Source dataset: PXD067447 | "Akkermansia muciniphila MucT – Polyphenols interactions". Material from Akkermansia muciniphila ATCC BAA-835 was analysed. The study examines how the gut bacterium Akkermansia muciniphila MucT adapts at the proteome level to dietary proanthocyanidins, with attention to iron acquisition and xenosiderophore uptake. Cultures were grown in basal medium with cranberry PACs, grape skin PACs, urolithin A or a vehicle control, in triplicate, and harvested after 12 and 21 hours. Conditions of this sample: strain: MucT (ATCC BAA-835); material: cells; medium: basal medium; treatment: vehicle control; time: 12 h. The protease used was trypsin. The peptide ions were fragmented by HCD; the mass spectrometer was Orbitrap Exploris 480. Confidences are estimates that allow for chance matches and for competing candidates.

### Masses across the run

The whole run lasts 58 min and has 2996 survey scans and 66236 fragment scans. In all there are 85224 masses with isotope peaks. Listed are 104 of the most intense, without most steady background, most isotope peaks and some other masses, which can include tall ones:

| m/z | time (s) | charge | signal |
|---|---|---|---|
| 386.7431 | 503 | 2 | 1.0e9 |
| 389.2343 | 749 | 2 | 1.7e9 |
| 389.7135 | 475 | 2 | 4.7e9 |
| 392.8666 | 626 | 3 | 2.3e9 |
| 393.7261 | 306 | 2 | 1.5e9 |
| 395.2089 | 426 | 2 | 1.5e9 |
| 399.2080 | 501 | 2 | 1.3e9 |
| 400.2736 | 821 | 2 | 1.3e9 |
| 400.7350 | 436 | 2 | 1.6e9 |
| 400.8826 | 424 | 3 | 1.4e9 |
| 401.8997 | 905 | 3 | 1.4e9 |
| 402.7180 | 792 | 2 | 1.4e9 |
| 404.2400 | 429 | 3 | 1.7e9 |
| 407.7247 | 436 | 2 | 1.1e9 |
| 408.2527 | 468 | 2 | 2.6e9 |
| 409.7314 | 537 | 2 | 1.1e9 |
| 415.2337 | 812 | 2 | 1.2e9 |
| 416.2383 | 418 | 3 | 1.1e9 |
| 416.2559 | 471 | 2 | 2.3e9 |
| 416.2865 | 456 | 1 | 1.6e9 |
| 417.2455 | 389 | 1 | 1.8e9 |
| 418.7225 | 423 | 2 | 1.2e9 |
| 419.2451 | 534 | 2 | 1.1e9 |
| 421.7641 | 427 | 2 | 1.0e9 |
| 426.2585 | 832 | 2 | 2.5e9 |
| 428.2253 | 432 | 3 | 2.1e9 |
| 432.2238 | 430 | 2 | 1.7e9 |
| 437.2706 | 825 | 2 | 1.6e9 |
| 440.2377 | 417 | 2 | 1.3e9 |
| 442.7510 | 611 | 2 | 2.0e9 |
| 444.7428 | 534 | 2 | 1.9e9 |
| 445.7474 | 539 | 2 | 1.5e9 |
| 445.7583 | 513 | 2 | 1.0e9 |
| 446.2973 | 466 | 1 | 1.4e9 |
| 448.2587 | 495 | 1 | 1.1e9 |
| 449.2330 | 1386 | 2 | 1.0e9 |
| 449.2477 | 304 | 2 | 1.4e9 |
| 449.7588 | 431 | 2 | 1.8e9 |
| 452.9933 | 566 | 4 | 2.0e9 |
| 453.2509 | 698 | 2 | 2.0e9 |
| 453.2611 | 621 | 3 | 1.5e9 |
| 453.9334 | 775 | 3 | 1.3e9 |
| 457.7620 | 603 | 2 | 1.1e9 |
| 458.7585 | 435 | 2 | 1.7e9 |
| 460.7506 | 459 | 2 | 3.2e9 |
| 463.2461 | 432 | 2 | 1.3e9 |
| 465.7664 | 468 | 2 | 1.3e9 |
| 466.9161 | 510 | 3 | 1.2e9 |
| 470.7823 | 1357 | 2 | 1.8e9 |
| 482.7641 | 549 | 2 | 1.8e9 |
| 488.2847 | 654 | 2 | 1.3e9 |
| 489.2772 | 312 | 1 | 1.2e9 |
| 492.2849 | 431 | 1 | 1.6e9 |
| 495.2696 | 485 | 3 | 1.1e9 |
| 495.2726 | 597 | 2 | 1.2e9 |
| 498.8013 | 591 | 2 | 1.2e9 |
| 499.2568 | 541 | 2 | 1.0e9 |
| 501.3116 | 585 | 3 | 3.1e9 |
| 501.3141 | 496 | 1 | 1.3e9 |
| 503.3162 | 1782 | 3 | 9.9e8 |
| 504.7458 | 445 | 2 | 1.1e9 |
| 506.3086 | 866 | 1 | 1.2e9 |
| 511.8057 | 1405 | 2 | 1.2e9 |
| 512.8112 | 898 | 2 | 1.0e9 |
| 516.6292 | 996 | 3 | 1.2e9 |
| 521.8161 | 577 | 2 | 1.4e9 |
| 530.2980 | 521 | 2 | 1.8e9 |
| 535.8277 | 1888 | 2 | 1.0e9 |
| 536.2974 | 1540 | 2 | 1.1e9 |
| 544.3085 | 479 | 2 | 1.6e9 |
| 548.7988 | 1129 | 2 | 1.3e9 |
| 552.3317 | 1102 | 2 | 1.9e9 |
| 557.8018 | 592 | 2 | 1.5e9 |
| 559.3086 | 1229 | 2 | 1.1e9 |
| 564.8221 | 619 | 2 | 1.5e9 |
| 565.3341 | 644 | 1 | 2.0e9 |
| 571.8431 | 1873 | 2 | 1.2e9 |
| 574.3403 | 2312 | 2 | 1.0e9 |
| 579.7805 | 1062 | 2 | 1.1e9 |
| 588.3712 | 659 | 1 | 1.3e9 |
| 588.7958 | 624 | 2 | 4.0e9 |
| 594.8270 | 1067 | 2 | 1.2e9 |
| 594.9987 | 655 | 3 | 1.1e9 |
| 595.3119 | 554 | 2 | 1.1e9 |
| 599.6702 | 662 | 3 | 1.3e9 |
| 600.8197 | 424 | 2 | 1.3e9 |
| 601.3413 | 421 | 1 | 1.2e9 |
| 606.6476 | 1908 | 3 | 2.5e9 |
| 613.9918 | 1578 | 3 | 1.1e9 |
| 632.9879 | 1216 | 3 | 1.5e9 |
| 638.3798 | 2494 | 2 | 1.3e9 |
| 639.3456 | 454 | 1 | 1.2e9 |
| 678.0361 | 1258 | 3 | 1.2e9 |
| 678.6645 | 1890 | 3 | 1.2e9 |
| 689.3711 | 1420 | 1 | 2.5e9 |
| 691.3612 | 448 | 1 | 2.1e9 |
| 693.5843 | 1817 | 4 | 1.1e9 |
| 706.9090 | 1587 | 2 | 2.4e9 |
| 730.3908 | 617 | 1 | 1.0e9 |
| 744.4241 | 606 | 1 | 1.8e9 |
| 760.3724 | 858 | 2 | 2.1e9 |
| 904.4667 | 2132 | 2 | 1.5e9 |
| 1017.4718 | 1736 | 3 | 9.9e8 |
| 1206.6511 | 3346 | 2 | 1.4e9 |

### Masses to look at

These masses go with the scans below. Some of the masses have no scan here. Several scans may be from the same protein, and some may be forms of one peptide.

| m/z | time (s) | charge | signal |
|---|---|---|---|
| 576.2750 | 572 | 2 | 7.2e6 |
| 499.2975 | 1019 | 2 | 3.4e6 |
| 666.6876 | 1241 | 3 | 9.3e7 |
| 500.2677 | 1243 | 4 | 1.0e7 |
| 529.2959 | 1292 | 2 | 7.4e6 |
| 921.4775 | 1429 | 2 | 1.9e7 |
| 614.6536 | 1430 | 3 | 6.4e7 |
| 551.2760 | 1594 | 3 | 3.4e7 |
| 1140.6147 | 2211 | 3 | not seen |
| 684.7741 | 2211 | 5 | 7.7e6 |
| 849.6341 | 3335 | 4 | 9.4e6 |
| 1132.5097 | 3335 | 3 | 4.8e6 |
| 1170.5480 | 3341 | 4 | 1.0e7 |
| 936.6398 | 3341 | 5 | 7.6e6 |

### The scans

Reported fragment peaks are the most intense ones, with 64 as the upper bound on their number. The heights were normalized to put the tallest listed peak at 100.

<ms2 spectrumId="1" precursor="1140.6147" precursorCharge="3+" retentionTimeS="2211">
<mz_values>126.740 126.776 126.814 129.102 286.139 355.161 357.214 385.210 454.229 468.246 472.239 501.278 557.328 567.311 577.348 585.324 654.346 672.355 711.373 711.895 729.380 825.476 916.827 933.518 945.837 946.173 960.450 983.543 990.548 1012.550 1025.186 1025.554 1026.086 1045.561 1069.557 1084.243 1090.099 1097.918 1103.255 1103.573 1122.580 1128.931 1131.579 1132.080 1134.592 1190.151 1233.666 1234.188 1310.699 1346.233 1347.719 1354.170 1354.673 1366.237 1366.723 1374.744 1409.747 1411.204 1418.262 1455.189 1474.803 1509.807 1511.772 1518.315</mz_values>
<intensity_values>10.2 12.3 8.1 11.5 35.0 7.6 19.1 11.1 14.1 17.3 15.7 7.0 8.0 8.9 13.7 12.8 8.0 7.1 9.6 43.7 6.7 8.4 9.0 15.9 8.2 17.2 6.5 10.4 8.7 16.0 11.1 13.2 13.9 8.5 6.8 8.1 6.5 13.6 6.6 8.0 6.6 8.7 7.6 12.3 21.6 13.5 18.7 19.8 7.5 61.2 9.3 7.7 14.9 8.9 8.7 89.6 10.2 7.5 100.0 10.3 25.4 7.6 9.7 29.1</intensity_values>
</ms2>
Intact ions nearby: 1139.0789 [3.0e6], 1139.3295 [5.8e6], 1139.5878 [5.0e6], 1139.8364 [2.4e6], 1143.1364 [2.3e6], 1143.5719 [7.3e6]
Sequence: LGDVSLSGPQSVTEALSEKVPGDRITAVFYRK (fairly confident)
Protein: PDZ/DHR/GLGF domain protein (Amuc_1844, B2UN50)
Peaks accounted for: 1418.262 [y26++], 1374.744 [y25++], 1346.233 [y24++], 711.895 [y12++], 286.139 [b3], 1518.315 [y28++], 1474.803 [y27++], 1134.592 [p-H2O+++], 357.214 [a4], 1233.666 [y22++], 933.518 [y16++], 472.239 [b5], 454.229 [b5-H2O], 577.348 [y9++], 1190.151 [y21++], 585.324 [b6], 129.102 [y1-H2O], 385.210 [b4], 1409.747 [y26-NH3++], 711.373 [b8-H2O], 567.311 [b6-H2O], 1366.237 [y25-NH3++], 1045.561 [y29+++], 825.476 [y14++], 557.328 [a6], 654.346 [b7-H2O], 1509.807 [y28-NH3++], 1310.699 [b26-NH3++], 672.355 [b7], 729.380 [b8], 1122.580 [b12-H2O], 1090.099 [y19++]

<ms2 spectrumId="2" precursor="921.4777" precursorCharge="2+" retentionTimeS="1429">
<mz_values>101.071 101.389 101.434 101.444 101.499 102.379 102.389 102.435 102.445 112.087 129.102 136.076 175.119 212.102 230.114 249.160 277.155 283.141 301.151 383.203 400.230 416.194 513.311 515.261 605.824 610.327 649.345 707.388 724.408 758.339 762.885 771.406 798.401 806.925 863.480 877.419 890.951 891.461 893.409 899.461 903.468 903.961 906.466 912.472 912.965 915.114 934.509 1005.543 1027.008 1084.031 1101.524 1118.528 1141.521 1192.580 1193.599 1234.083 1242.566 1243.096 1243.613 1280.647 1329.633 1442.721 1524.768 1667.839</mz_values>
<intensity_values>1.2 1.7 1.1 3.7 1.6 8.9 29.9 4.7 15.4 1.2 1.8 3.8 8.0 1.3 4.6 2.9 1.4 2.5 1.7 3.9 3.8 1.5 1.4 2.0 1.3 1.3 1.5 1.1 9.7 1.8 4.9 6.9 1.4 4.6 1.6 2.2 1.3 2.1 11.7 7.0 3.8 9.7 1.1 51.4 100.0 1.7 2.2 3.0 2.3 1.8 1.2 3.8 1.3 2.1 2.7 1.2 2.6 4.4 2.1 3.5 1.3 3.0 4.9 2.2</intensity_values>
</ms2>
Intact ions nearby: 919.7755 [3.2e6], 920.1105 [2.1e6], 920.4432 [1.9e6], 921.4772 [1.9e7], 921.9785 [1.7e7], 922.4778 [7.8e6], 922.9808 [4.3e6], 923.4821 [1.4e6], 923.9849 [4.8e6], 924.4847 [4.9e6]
Sequence: QTAPFSGMAARPNLPQR (confident)
Protein: PDZ/DHR/GLGF domain protein (Amuc_1844, B2UN50)
Peaks accounted for: 912.965 [p-NH3++], 912.472 [p-H2O++], 724.408 [y6], 175.119 [y1], 771.406 [y14++], 762.885 [y14-NH3++], 1524.768 [y14-NH3], 230.114 [b2], 806.925 [y15++], 383.203 [y3-NH3], 400.230 [y3], 1118.528 [b11], 1280.647 [y12-NH3], 1442.721 [b14], 1005.543 [y9-NH3], 283.141 [b3-H2O], 1667.839 [b16], 934.509 [y8-NH3], 301.151 [b3], 863.480 [y7-NH3], 649.345 [y12++], 513.311 [y4], 798.401 [y15-NH3++], 605.824 [y11++], 610.327 [y5-NH3], 212.102 [b2-H2O], 1329.633 [b13], 112.087 [imm(R-NH3)], 101.071 [a1], 1101.524 [b11-NH3], 707.388 [y6-NH3]

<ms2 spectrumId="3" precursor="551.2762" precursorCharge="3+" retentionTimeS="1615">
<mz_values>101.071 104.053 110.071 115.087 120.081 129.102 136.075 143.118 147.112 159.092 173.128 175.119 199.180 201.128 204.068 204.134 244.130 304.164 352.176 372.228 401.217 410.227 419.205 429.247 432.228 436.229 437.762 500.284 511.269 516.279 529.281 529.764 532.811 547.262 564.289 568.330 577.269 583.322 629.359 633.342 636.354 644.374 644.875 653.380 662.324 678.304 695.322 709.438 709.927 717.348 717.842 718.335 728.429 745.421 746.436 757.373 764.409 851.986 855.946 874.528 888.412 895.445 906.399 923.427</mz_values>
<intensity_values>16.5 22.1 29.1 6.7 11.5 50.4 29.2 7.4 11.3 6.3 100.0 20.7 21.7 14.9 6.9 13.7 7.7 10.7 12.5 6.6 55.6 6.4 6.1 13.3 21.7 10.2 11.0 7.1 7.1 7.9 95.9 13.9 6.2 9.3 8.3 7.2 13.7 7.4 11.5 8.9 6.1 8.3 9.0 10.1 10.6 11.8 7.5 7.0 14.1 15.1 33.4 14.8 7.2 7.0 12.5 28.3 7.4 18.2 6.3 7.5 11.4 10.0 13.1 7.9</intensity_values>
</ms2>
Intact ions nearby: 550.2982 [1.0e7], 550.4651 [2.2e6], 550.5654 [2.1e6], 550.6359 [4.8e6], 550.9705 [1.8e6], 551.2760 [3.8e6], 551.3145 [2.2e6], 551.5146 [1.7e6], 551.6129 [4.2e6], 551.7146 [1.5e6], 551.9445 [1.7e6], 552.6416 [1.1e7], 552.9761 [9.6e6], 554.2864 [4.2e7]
Sequence: SLQGLHQMPMPPMGK (confident)
Protein: PDZ/DHR/GLGF domain protein (Amuc_1844, B2UN50)
Peaks accounted for: 173.128 [a2], 529.281 [y5], 129.102 [y1-H2O], 717.842 [y13-NH3++], 110.071 [imm(H)], 757.373 [y7], 104.053 [imm(M)], 432.228 [y4], 101.071 [imm(Q)], 204.134 [y2], 577.269 [y10++], 888.412 [y8], 147.112 [y1], 662.324 [y12++], 436.229 [QGLH internal], 895.445 [b8], 764.409 [b7]
Probably co-isolated: LLDGVPEKSGAYKLVISPQGK, charge 4, m/z 550.57; its peaks: 429.247 [y4], 516.279 [y5], 629.359 [y6], 728.429 [y7]

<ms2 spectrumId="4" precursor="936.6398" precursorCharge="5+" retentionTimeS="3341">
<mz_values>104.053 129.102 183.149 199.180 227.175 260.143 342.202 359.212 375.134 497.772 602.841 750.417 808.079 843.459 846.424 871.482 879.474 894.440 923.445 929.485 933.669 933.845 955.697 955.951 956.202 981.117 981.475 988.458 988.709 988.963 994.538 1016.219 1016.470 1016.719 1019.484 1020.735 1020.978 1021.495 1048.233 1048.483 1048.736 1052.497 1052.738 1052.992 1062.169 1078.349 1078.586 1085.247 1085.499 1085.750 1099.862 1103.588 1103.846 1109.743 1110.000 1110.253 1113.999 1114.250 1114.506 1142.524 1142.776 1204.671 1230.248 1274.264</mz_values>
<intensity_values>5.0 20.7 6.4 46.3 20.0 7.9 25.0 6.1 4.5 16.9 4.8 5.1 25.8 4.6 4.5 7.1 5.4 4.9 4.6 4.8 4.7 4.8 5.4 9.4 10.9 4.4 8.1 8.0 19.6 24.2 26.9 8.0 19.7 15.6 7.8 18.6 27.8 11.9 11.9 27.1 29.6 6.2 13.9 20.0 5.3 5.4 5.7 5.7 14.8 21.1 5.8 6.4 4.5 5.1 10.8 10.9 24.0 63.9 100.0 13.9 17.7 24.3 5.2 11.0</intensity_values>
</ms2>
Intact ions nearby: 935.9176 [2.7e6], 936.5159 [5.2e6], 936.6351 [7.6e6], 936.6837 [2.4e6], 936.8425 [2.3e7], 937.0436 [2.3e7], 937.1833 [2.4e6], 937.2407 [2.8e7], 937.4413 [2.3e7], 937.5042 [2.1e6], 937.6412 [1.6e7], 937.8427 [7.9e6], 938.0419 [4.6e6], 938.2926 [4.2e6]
Sequence: ILDMQQMMDEFLKDSAMDDYRMDDIIGRMNLTPGAAQMLR (fairly confident)
Protein: PDZ/DHR/GLGF domain protein (Amuc_1844, B2UN50)
Peaks accounted for: 199.180 [a2], 808.079 [y21+++], 342.202 [b3], 227.175 [b2], 1019.484 [y27+++], 871.482 [y16++], 1099.862 [y29+++], 1062.169 [y28+++], 1230.248 [y32+++], 104.053 [imm(M)], 843.459 [y8], 846.424 [y22+++], 981.117 [y26+++]

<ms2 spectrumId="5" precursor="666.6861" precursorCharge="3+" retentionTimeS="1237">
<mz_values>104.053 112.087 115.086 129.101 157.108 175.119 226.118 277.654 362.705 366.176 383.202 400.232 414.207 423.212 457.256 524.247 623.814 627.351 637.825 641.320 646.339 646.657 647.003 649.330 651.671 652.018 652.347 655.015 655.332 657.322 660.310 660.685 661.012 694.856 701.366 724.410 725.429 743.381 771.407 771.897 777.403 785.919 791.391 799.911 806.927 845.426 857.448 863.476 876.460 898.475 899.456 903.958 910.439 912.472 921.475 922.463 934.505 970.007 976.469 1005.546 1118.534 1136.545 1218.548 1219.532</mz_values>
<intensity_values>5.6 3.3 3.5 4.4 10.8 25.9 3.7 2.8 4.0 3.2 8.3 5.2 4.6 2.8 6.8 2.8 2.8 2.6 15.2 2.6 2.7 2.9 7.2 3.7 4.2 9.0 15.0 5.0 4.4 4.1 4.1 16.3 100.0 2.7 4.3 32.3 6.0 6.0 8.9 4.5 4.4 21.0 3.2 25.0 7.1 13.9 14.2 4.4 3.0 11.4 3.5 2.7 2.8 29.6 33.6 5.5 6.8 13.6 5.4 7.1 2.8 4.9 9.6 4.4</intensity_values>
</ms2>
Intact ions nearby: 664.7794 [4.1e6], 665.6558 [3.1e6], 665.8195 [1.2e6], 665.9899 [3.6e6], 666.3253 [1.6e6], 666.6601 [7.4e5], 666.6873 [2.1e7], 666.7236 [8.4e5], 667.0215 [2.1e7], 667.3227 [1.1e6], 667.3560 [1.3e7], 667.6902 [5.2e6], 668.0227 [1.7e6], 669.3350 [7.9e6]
Compared with scan 2, this peptide measures about 156.10 Da heavier. The peaks in common include scan 2's y1, y3, y6, y14++ and y15++. Moved by the same mass: scan 2's b3 to 457.256 (b4 here).
Sequence: RQTAPFSGMAARPNLPQR (confident)
Protein: PDZ/DHR/GLGF domain protein (Amuc_1844, B2UN50)
Peaks accounted for: 661.012 [p-NH3+++], 921.475 [y17++], 724.410 [y6], 912.472 [b17++], 175.119 [y1], 799.911 [b15++], 660.685 [p-H2O+++], 637.825 [b12++], 857.448 [y16++], 845.426 [b8], 157.108 [y1-H2O], 771.407 [y14++], 383.202 [y3-NH3], 806.927 [y15++], 1005.546 [y9-NH3], 457.256 [b4], 934.505 [y8-NH3], 743.381 [b14++], 104.053 [imm(M)], 976.469 [b9], 400.232 [y3], 414.207 [b8-H2O++], 863.476 [y7-NH3], 701.366 [b6], 362.705 [y6++], 226.118 [PQ internal], 112.087 [imm(R-NH3)], 791.391 [b15-NH3++], 423.212 [b8++], 277.654 [b5++], 1118.534 [b11], 524.247 [b10++], 903.958 [b17-NH3++], 627.351 [y5]

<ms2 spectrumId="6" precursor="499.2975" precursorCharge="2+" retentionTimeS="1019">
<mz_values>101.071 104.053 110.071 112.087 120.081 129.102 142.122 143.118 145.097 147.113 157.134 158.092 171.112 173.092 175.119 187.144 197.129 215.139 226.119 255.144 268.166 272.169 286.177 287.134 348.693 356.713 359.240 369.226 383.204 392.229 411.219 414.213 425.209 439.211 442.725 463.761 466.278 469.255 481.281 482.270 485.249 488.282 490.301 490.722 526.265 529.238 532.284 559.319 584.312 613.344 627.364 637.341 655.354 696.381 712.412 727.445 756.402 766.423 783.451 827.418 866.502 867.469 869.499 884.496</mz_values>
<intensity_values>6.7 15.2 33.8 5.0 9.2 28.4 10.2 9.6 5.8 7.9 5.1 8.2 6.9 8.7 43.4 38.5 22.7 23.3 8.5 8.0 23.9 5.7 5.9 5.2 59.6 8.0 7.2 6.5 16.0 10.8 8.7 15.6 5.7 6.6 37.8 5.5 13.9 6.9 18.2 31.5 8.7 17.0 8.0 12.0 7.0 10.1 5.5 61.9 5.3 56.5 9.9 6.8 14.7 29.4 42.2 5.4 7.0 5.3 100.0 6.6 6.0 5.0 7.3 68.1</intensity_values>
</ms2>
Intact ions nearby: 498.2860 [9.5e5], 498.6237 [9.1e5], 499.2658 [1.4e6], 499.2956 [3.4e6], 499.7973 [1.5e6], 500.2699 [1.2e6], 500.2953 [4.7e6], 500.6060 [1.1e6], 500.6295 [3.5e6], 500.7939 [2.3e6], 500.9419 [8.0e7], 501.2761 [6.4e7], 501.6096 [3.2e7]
Sequence: ITAVFYRK (confident)
Protein: PDZ/DHR/GLGF domain protein (Amuc_1844, B2UN50)
Peaks accounted for: 783.451 [y6], 884.496 [y7], 613.344 [y4], 712.412 [y5], 187.144 [a2], 129.102 [y1-H2O], 268.166 [b3-H2O], 215.139 [b2], 197.129 [b2-H2O], 466.278 [y3], 392.229 [y6++], 143.118 [AV-CO internal], 120.081 [imm(F)], 173.092 [TA internal], 356.713 [y5++], 147.113 [y1], 171.112 [AV internal], 286.177 [b3], 145.097 [TA-CO internal], 766.423 [y6-NH3], 867.469 [y7-NH3], 112.087 [imm(R-NH3)]

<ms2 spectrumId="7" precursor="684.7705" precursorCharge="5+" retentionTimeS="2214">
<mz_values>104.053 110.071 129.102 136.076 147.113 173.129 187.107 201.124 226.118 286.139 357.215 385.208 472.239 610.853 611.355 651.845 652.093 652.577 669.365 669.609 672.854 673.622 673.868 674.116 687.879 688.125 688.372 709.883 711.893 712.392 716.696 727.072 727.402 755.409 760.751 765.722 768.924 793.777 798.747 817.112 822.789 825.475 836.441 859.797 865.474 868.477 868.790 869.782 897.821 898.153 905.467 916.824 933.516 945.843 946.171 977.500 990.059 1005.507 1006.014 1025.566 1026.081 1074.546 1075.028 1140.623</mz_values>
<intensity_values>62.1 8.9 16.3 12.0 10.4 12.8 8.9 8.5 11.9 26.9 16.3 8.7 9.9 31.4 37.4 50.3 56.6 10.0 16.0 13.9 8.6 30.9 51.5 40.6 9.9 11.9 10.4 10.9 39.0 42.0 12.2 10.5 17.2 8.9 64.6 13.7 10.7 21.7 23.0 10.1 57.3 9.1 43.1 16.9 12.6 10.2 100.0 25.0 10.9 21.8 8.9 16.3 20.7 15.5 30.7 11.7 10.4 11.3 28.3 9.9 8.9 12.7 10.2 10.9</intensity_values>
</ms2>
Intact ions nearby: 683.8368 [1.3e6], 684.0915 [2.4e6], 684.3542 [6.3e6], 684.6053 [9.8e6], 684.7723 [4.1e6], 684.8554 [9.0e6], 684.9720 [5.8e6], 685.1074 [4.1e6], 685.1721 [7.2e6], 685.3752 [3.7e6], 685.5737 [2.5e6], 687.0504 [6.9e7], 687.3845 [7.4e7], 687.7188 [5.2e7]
Same neutral mass as scan 1, at another charge and at about the same time. Recurring here: that scan's b3, b4, b5, y12++, y14++ and y16++.
Sequence: LGDVSLSGPQSVTEALSEKVPGDRITAVFYRK (confident)
Protein: PDZ/DHR/GLGF domain protein (Amuc_1844, B2UN50)
Peaks accounted for: 760.751 [y20+++], 822.789 [y22+++], 712.392 [y12++ isotope], 711.893 [y12++], 946.171 [y26+++ isotope], 286.139 [b3], 898.153 [y24+++ isotope], 793.777 [y21+++], 933.516 [y16++], 727.402 [y19+++ isotope], 357.215 [a4], 916.824 [y25+++], 129.102 [y1-H2O], 945.843 [y26+++], 865.474 [y23+++], 136.076 [imm(Y)], 1140.623 [y20++], 897.821 [y24+++], 727.072 [y19+++], 990.059 [y17++], 147.113 [y1], 472.239 [b5], 1025.566 [y18++], 825.475 [y14++], 385.208 [b4]

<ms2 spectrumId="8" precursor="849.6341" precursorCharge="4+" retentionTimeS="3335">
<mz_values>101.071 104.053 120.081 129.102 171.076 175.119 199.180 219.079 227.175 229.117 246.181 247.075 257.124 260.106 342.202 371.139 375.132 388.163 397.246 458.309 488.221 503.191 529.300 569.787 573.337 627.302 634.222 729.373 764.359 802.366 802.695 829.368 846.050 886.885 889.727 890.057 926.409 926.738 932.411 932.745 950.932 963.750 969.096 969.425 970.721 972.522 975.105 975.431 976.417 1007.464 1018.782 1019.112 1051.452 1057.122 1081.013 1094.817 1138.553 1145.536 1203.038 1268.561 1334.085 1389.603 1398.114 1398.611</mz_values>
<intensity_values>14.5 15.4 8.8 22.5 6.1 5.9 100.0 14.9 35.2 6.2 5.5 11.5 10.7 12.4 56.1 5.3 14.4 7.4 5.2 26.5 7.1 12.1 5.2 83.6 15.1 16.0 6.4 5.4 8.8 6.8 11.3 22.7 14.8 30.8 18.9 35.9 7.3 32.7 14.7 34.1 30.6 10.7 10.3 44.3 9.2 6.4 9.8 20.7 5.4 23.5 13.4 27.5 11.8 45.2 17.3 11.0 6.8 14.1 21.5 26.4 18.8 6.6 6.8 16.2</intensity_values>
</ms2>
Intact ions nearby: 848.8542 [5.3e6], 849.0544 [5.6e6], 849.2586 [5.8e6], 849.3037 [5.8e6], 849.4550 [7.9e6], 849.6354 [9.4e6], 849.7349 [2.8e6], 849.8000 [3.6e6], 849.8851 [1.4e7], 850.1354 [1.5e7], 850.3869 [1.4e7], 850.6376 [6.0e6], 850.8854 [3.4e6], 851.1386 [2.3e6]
Against scan 4, the neutral mass is about 1283.66 Da lighter. Shared peaks include scan 4's b2 and b3. Moved by the same mass, divided by the ion's charge: that scan's y32+++ to 802.366 (y20+++ here).
Sequence: ILDMQQMMDEFLKDSAMDDYRMDDIIGR (confident)
Protein: PDZ/DHR/GLGF domain protein (Amuc_1844, B2UN50)
Peaks accounted for: 199.180 [a2], 569.787 [y9++], 342.202 [b3], 1057.122 [y26+++], 890.057 [y22+++ isotope], 227.175 [b2], 932.745 [y23+++ isotope], 886.885 [y15++], 950.932 [y16++], 1019.112 [y25+++ isotope], 458.309 [y4], 1268.561 [y21++], 1007.464 [y17++], 829.368 [y14++], 1203.038 [y20++], 975.431 [y24+++ isotope], 889.727 [y22+++], 1334.085 [y22++], 1081.013 [y18++], 1398.611 [y23++ isotope], 627.302 [y10++], 104.053 [imm(M)], 573.337 [y5], 219.079 [DM-CO internal], 846.050 [y21+++], 932.411 [y23+++], 101.071 [imm(Q)], 375.132 [DMQ internal], 1145.536 [y19++], 1018.782 [y25+++], 260.106 [MQ internal], 503.191 [DMQQ internal], 247.075 [DM internal], 802.695 [y20+++ isotope], 1094.817 [y27+++], 257.124 [QQ internal], 975.105 [y24+++], 120.081 [imm(F)], 388.163 [MQQ internal], 488.221 [LDMQ internal], 1398.114 [y23++], 802.366 [y20+++], 1138.553 [y9], 1389.603 [y23-NH3++], 229.117 [LD internal], 175.119 [y1], 729.373 [b6]

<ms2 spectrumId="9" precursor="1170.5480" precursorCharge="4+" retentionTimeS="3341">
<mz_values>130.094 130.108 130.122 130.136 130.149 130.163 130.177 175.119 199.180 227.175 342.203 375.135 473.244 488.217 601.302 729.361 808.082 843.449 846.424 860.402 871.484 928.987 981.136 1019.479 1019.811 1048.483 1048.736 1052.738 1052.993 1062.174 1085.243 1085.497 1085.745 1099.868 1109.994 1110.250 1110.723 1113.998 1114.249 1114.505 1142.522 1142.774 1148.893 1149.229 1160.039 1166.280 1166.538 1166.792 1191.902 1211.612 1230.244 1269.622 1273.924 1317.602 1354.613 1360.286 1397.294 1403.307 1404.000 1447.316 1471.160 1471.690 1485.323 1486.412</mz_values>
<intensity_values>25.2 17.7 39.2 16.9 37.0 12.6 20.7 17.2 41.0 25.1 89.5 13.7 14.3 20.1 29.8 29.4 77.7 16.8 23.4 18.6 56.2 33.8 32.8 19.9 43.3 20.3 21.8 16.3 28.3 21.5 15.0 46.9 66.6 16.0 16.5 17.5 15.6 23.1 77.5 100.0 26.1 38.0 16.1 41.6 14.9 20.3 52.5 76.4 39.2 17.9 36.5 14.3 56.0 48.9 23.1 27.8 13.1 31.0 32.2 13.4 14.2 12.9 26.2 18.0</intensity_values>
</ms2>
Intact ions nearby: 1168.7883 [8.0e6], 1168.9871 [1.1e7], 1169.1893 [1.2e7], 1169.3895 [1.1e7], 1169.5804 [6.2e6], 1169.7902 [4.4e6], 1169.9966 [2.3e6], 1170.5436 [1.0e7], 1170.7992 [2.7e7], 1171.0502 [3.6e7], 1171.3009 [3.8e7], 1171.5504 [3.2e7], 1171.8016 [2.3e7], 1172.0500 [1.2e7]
The same neutral mass as scan 4, at another charge and at about the same time. Recurring here: scan 4's y16++, y21+++, y22+++, y26+++, y27+++, y28+++, y29+++ and y32+++.
Sequence: ILDMQQMMDEFLKDSAMDDYRMDDIIGRMNLTPGAAQMLR (confident)
Protein: PDZ/DHR/GLGF domain protein (Amuc_1844, B2UN50)
Peaks accounted for: 1114.505 [y38++++ 2nd isotope], 342.203 [b3], 808.082 [y21+++], 1114.249 [y38++++ isotope], 1166.792 [p-NH3++++ 2nd isotope], 1085.745 [y37++++ 2nd isotope], 871.484 [y16++], 1273.924 [y33+++], 1166.538 [p-NH3++++ isotope], 1317.602 [y34+++], 1085.497 [y37++++ isotope], 1019.811 [y27+++ isotope], 1149.229 [y30+++ isotope], 199.180 [a2], 1191.902 [y31+++], 1230.244 [y32+++], 928.987 [y17++], 981.136 [y26+++], 601.302 [b5], 729.361 [b6], 1360.286 [y35+++], 227.175 [b2], 846.424 [y22+++], 1113.998 [y38++++], 1354.613 [b35+++], 1062.174 [y28+++], 1166.280 [p-NH3++++], 488.217 [LDMQ internal], 1019.479 [y27+++], 860.402 [b7], 1211.612 [y21++], 175.119 [y1], 843.449 [y8], 1148.893 [y30+++], 1099.868 [y29+++], 1085.243 [y37++++], 473.244 [b4], 375.135 [DMQ internal]

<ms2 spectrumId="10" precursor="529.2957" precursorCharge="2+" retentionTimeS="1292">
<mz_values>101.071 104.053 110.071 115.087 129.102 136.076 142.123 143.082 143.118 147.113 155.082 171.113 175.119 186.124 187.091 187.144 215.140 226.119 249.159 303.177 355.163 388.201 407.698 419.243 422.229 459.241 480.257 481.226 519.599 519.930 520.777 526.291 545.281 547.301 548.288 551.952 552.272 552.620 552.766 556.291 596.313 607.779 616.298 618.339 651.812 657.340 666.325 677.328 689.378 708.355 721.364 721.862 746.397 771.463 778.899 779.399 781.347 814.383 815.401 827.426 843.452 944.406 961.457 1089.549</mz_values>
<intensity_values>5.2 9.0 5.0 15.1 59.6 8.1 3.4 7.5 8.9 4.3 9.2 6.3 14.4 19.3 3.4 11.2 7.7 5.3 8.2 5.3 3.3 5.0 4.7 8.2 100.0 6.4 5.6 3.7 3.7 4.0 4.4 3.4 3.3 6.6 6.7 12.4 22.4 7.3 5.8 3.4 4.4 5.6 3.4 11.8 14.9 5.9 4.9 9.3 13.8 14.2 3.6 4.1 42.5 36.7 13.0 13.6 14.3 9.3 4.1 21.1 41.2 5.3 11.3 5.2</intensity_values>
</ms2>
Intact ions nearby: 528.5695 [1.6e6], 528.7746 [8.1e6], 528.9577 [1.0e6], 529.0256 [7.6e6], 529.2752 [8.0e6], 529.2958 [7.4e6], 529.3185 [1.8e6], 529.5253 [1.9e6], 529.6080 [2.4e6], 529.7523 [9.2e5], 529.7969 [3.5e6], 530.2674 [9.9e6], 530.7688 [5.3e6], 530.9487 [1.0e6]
Sequence: LTPGAAQMLR (confident)
Protein: PDZ/DHR/GLGF domain protein (Amuc_1844, B2UN50)
Peaks accounted for: 422.229 [y8++], 746.397 [y7], 843.452 [y8], 175.119 [y1], 689.378 [y6], 618.339 [y5], 187.144 [a2], 104.053 [imm(M)], 419.243 [y3], 215.140 [b2], 547.301 [y4], 226.119 [PGA internal], 101.071 [imm(Q)], 520.777 [p-NH3++]

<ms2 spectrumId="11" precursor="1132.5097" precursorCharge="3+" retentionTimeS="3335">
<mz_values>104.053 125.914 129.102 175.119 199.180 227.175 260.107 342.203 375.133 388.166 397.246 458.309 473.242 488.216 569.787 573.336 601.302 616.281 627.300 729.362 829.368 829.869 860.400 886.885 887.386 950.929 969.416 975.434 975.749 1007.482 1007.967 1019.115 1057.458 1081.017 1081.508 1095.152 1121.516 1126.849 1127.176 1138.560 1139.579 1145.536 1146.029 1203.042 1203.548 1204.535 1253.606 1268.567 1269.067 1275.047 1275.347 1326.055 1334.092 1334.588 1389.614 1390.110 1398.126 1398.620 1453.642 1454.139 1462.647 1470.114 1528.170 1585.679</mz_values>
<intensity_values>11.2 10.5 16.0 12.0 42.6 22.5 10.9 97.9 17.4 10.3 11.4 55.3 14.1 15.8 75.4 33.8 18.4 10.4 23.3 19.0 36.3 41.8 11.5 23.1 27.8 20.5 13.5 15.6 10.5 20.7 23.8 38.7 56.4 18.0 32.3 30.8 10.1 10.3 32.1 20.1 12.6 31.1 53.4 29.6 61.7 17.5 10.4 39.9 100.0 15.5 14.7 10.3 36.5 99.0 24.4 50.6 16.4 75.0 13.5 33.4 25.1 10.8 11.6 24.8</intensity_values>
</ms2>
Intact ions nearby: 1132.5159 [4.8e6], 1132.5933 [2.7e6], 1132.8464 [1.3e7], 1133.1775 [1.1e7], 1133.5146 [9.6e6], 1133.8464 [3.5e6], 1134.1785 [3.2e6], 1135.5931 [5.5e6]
The same neutral mass as scan 8, in a different charge state and at about the same time. Recurring here: that scan's y16++, y17++, y18++, y19++, y20++, y21++, y22++ and y23++.
Sequence: ILDMQQMMDEFLKDSAMDDYRMDDIIGR (confident)
Protein: PDZ/DHR/GLGF domain protein (Amuc_1844, B2UN50)
Peaks accounted for: 1269.067 [y21++ isotope], 1334.588 [y22++ isotope], 342.203 [b3], 569.787 [y9++], 1203.548 [y20++ isotope], 458.309 [y4], 1146.029 [y19++ isotope], 1390.110 [y23-NH3++ isotope], 199.180 [a2], 829.869 [y14++ isotope], 1268.567 [y21++], 1334.092 [y22++], 829.368 [y14++], 573.336 [y5], 1454.139 [y24-NH3++ isotope], 1145.536 [y19++], 1203.042 [y20++], 887.386 [y15++ isotope], 1389.614 [y23-NH3++], 627.300 [y10++], 886.885 [y15++], 227.175 [b2], 1007.482 [y17++], 950.929 [y16++], 1138.560 [y9], 729.362 [b6], 601.302 [b5], 1081.017 [y18++], 375.133 [DMQ internal], 1398.126 [y23++], 488.216 [LDMQ internal], 473.242 [b4], 1453.642 [y24-NH3++], 175.119 [y1], 860.400 [b7], 104.053 [imm(M)], 260.107 [MQ internal], 1253.606 [y10], 388.166 [MQQ internal]

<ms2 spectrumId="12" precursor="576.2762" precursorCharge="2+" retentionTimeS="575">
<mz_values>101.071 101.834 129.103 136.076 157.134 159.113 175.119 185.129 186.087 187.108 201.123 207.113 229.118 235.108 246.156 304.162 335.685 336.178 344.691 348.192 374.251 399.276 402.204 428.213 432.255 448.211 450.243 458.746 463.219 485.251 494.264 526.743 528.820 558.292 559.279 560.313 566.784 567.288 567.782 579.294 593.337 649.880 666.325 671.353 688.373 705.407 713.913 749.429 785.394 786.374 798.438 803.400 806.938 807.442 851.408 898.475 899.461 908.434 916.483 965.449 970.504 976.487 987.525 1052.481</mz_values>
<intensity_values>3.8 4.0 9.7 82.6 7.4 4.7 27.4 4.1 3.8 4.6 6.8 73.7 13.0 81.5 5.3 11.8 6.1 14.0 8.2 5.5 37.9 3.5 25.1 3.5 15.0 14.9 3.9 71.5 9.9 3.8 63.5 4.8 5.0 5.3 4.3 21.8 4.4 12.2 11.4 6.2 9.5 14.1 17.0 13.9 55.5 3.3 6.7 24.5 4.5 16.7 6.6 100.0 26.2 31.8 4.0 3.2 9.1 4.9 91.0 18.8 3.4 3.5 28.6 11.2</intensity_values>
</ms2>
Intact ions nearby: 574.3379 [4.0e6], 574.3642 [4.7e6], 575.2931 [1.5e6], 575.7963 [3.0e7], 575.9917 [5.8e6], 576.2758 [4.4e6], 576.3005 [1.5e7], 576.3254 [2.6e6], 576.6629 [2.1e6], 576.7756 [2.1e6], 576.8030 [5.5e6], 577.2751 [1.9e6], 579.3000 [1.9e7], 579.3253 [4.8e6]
Sequence: VSGGGQSMSSVR (fairly confident)
Protein: PDZ/DHR/GLGF domain protein (Amuc_1844, B2UN50)
Peaks accounted for: 175.119 [y1], 965.449 [y10], 666.325 [y6], 1052.481 [y11], 579.294 [y5], 908.434 [y9], 526.743 [y11++], 159.113 [a2], 187.108 [b2], 851.408 [y8], 101.071 [imm(Q)]
Probably co-isolated: YALDQQKER, charge 2, m/z 575.80; its peaks: 235.108 [b2], 304.162 [y2], 348.192 [b3], 432.255 [y3], 463.219 [b4], 560.313 [y4], 688.373 [y5], 803.400 [y6], 916.483 [y7], 987.525 [y8]

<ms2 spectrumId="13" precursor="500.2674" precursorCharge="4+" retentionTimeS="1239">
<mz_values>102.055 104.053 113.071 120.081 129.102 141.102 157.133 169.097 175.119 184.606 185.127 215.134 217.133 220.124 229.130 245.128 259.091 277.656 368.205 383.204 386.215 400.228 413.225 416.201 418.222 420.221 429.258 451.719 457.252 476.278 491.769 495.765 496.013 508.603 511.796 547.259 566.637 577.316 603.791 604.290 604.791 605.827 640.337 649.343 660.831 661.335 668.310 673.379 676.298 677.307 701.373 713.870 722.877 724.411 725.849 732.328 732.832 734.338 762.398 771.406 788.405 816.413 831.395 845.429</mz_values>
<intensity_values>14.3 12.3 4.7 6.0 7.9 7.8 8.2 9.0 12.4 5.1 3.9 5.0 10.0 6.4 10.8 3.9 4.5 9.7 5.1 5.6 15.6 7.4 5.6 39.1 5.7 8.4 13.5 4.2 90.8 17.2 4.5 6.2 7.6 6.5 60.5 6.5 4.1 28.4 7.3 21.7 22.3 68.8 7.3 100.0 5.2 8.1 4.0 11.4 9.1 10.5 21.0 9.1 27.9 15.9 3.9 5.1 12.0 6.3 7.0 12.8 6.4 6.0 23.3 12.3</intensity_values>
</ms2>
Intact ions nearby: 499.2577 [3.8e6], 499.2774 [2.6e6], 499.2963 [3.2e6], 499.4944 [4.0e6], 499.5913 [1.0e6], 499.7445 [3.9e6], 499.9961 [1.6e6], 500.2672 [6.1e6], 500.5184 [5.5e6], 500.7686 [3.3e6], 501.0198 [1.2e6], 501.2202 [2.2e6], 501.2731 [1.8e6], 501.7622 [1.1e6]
Same neutral mass as scan 5, in a different charge state and at about the same time. Shared peaks include that scan's b4, b5++, b6, b8, y1, y3, y6 and y14++.
Sequence: RQTAPFSGMAARPNLPQR (confident)
Protein: PDZ/DHR/GLGF domain protein (Amuc_1844, B2UN50)
Peaks accounted for: 649.343 [y12++], 457.252 [b4], 605.827 [y11++], 511.796 [y9++], 577.316 [y10++], 722.877 [y13++], 701.373 [b6], 476.278 [y8++], 724.411 [y6], 386.215 [b3], 429.258 [a4], 771.406 [y14++], 175.119 [y1], 104.053 [imm(M)], 845.429 [b8], 673.379 [a6], 229.130 [b4++], 217.133 [PF-CO internal], 277.656 [b5++], 713.870 [y13-H2O++], 169.097 [AP internal], 141.102 [AP-CO internal], 496.013 [p-NH3++++], 400.228 [y3], 640.337 [y12-H2O++], 762.398 [y14-H2O++], 788.405 [b7], 220.124 [b4-H2O++], 495.765 [p-H2O++++], 120.081 [imm(F)], 383.204 [y3-NH3], 368.205 [b3-H2O], 184.606 [b3-H2O++], 245.128 [PF internal]

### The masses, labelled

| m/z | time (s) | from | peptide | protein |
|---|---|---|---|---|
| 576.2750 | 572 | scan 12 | VSGGGQSMSSVR | PDZ/DHR/GLGF domain protein (B2UN50) |
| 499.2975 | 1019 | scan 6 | ITAVFYRK | PDZ/DHR/GLGF domain protein (B2UN50) |
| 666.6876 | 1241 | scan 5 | RQTAPFSGMAARPNLPQR | PDZ/DHR/GLGF domain protein (B2UN50) |
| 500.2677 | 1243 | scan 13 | RQTAPFSGMAARPNLPQR | PDZ/DHR/GLGF domain protein (B2UN50) |
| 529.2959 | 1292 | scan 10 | LTPGAAQMLR | PDZ/DHR/GLGF domain protein (B2UN50) |
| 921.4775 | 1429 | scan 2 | QTAPFSGMAARPNLPQR | PDZ/DHR/GLGF domain protein (B2UN50) |
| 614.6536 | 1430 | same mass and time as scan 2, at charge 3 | QTAPFSGMAARPNLPQR | PDZ/DHR/GLGF domain protein (B2UN50) |
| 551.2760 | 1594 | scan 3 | SLQGLHQMPMPPMGK | PDZ/DHR/GLGF domain protein (B2UN50) |
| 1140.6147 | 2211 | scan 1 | LGDVSLSGPQSVTEALSEKVPGDRITAVFYRK | PDZ/DHR/GLGF domain protein (B2UN50) |
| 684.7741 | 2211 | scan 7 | LGDVSLSGPQSVTEALSEKVPGDRITAVFYRK | PDZ/DHR/GLGF domain protein (B2UN50) |
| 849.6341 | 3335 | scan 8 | ILDMQQMMDEFLKDSAMDDYRMDDIIGR | PDZ/DHR/GLGF domain protein (B2UN50) |
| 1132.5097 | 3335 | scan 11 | ILDMQQMMDEFLKDSAMDDYRMDDIIGR | PDZ/DHR/GLGF domain protein (B2UN50) |
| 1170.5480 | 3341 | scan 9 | ILDMQQMMDEFLKDSAMDDYRMDDIIGRMNLTPGAAQMLR | PDZ/DHR/GLGF domain protein (B2UN50) |
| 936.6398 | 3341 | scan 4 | ILDMQQMMDEFLKDSAMDDYRMDDIIGRMNLTPGAAQMLR | PDZ/DHR/GLGF domain protein (B2UN50) |

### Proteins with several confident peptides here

- Scans 1, 2, 3, 4, 5, 6, 7, 8, 9, 10, 11, 12 and 13: 9 peptides of PDZ/DHR/GLGF domain protein (Amuc_1844, B2UN50). These scans cover residues 104-135 and 174-258 of its 319 residues.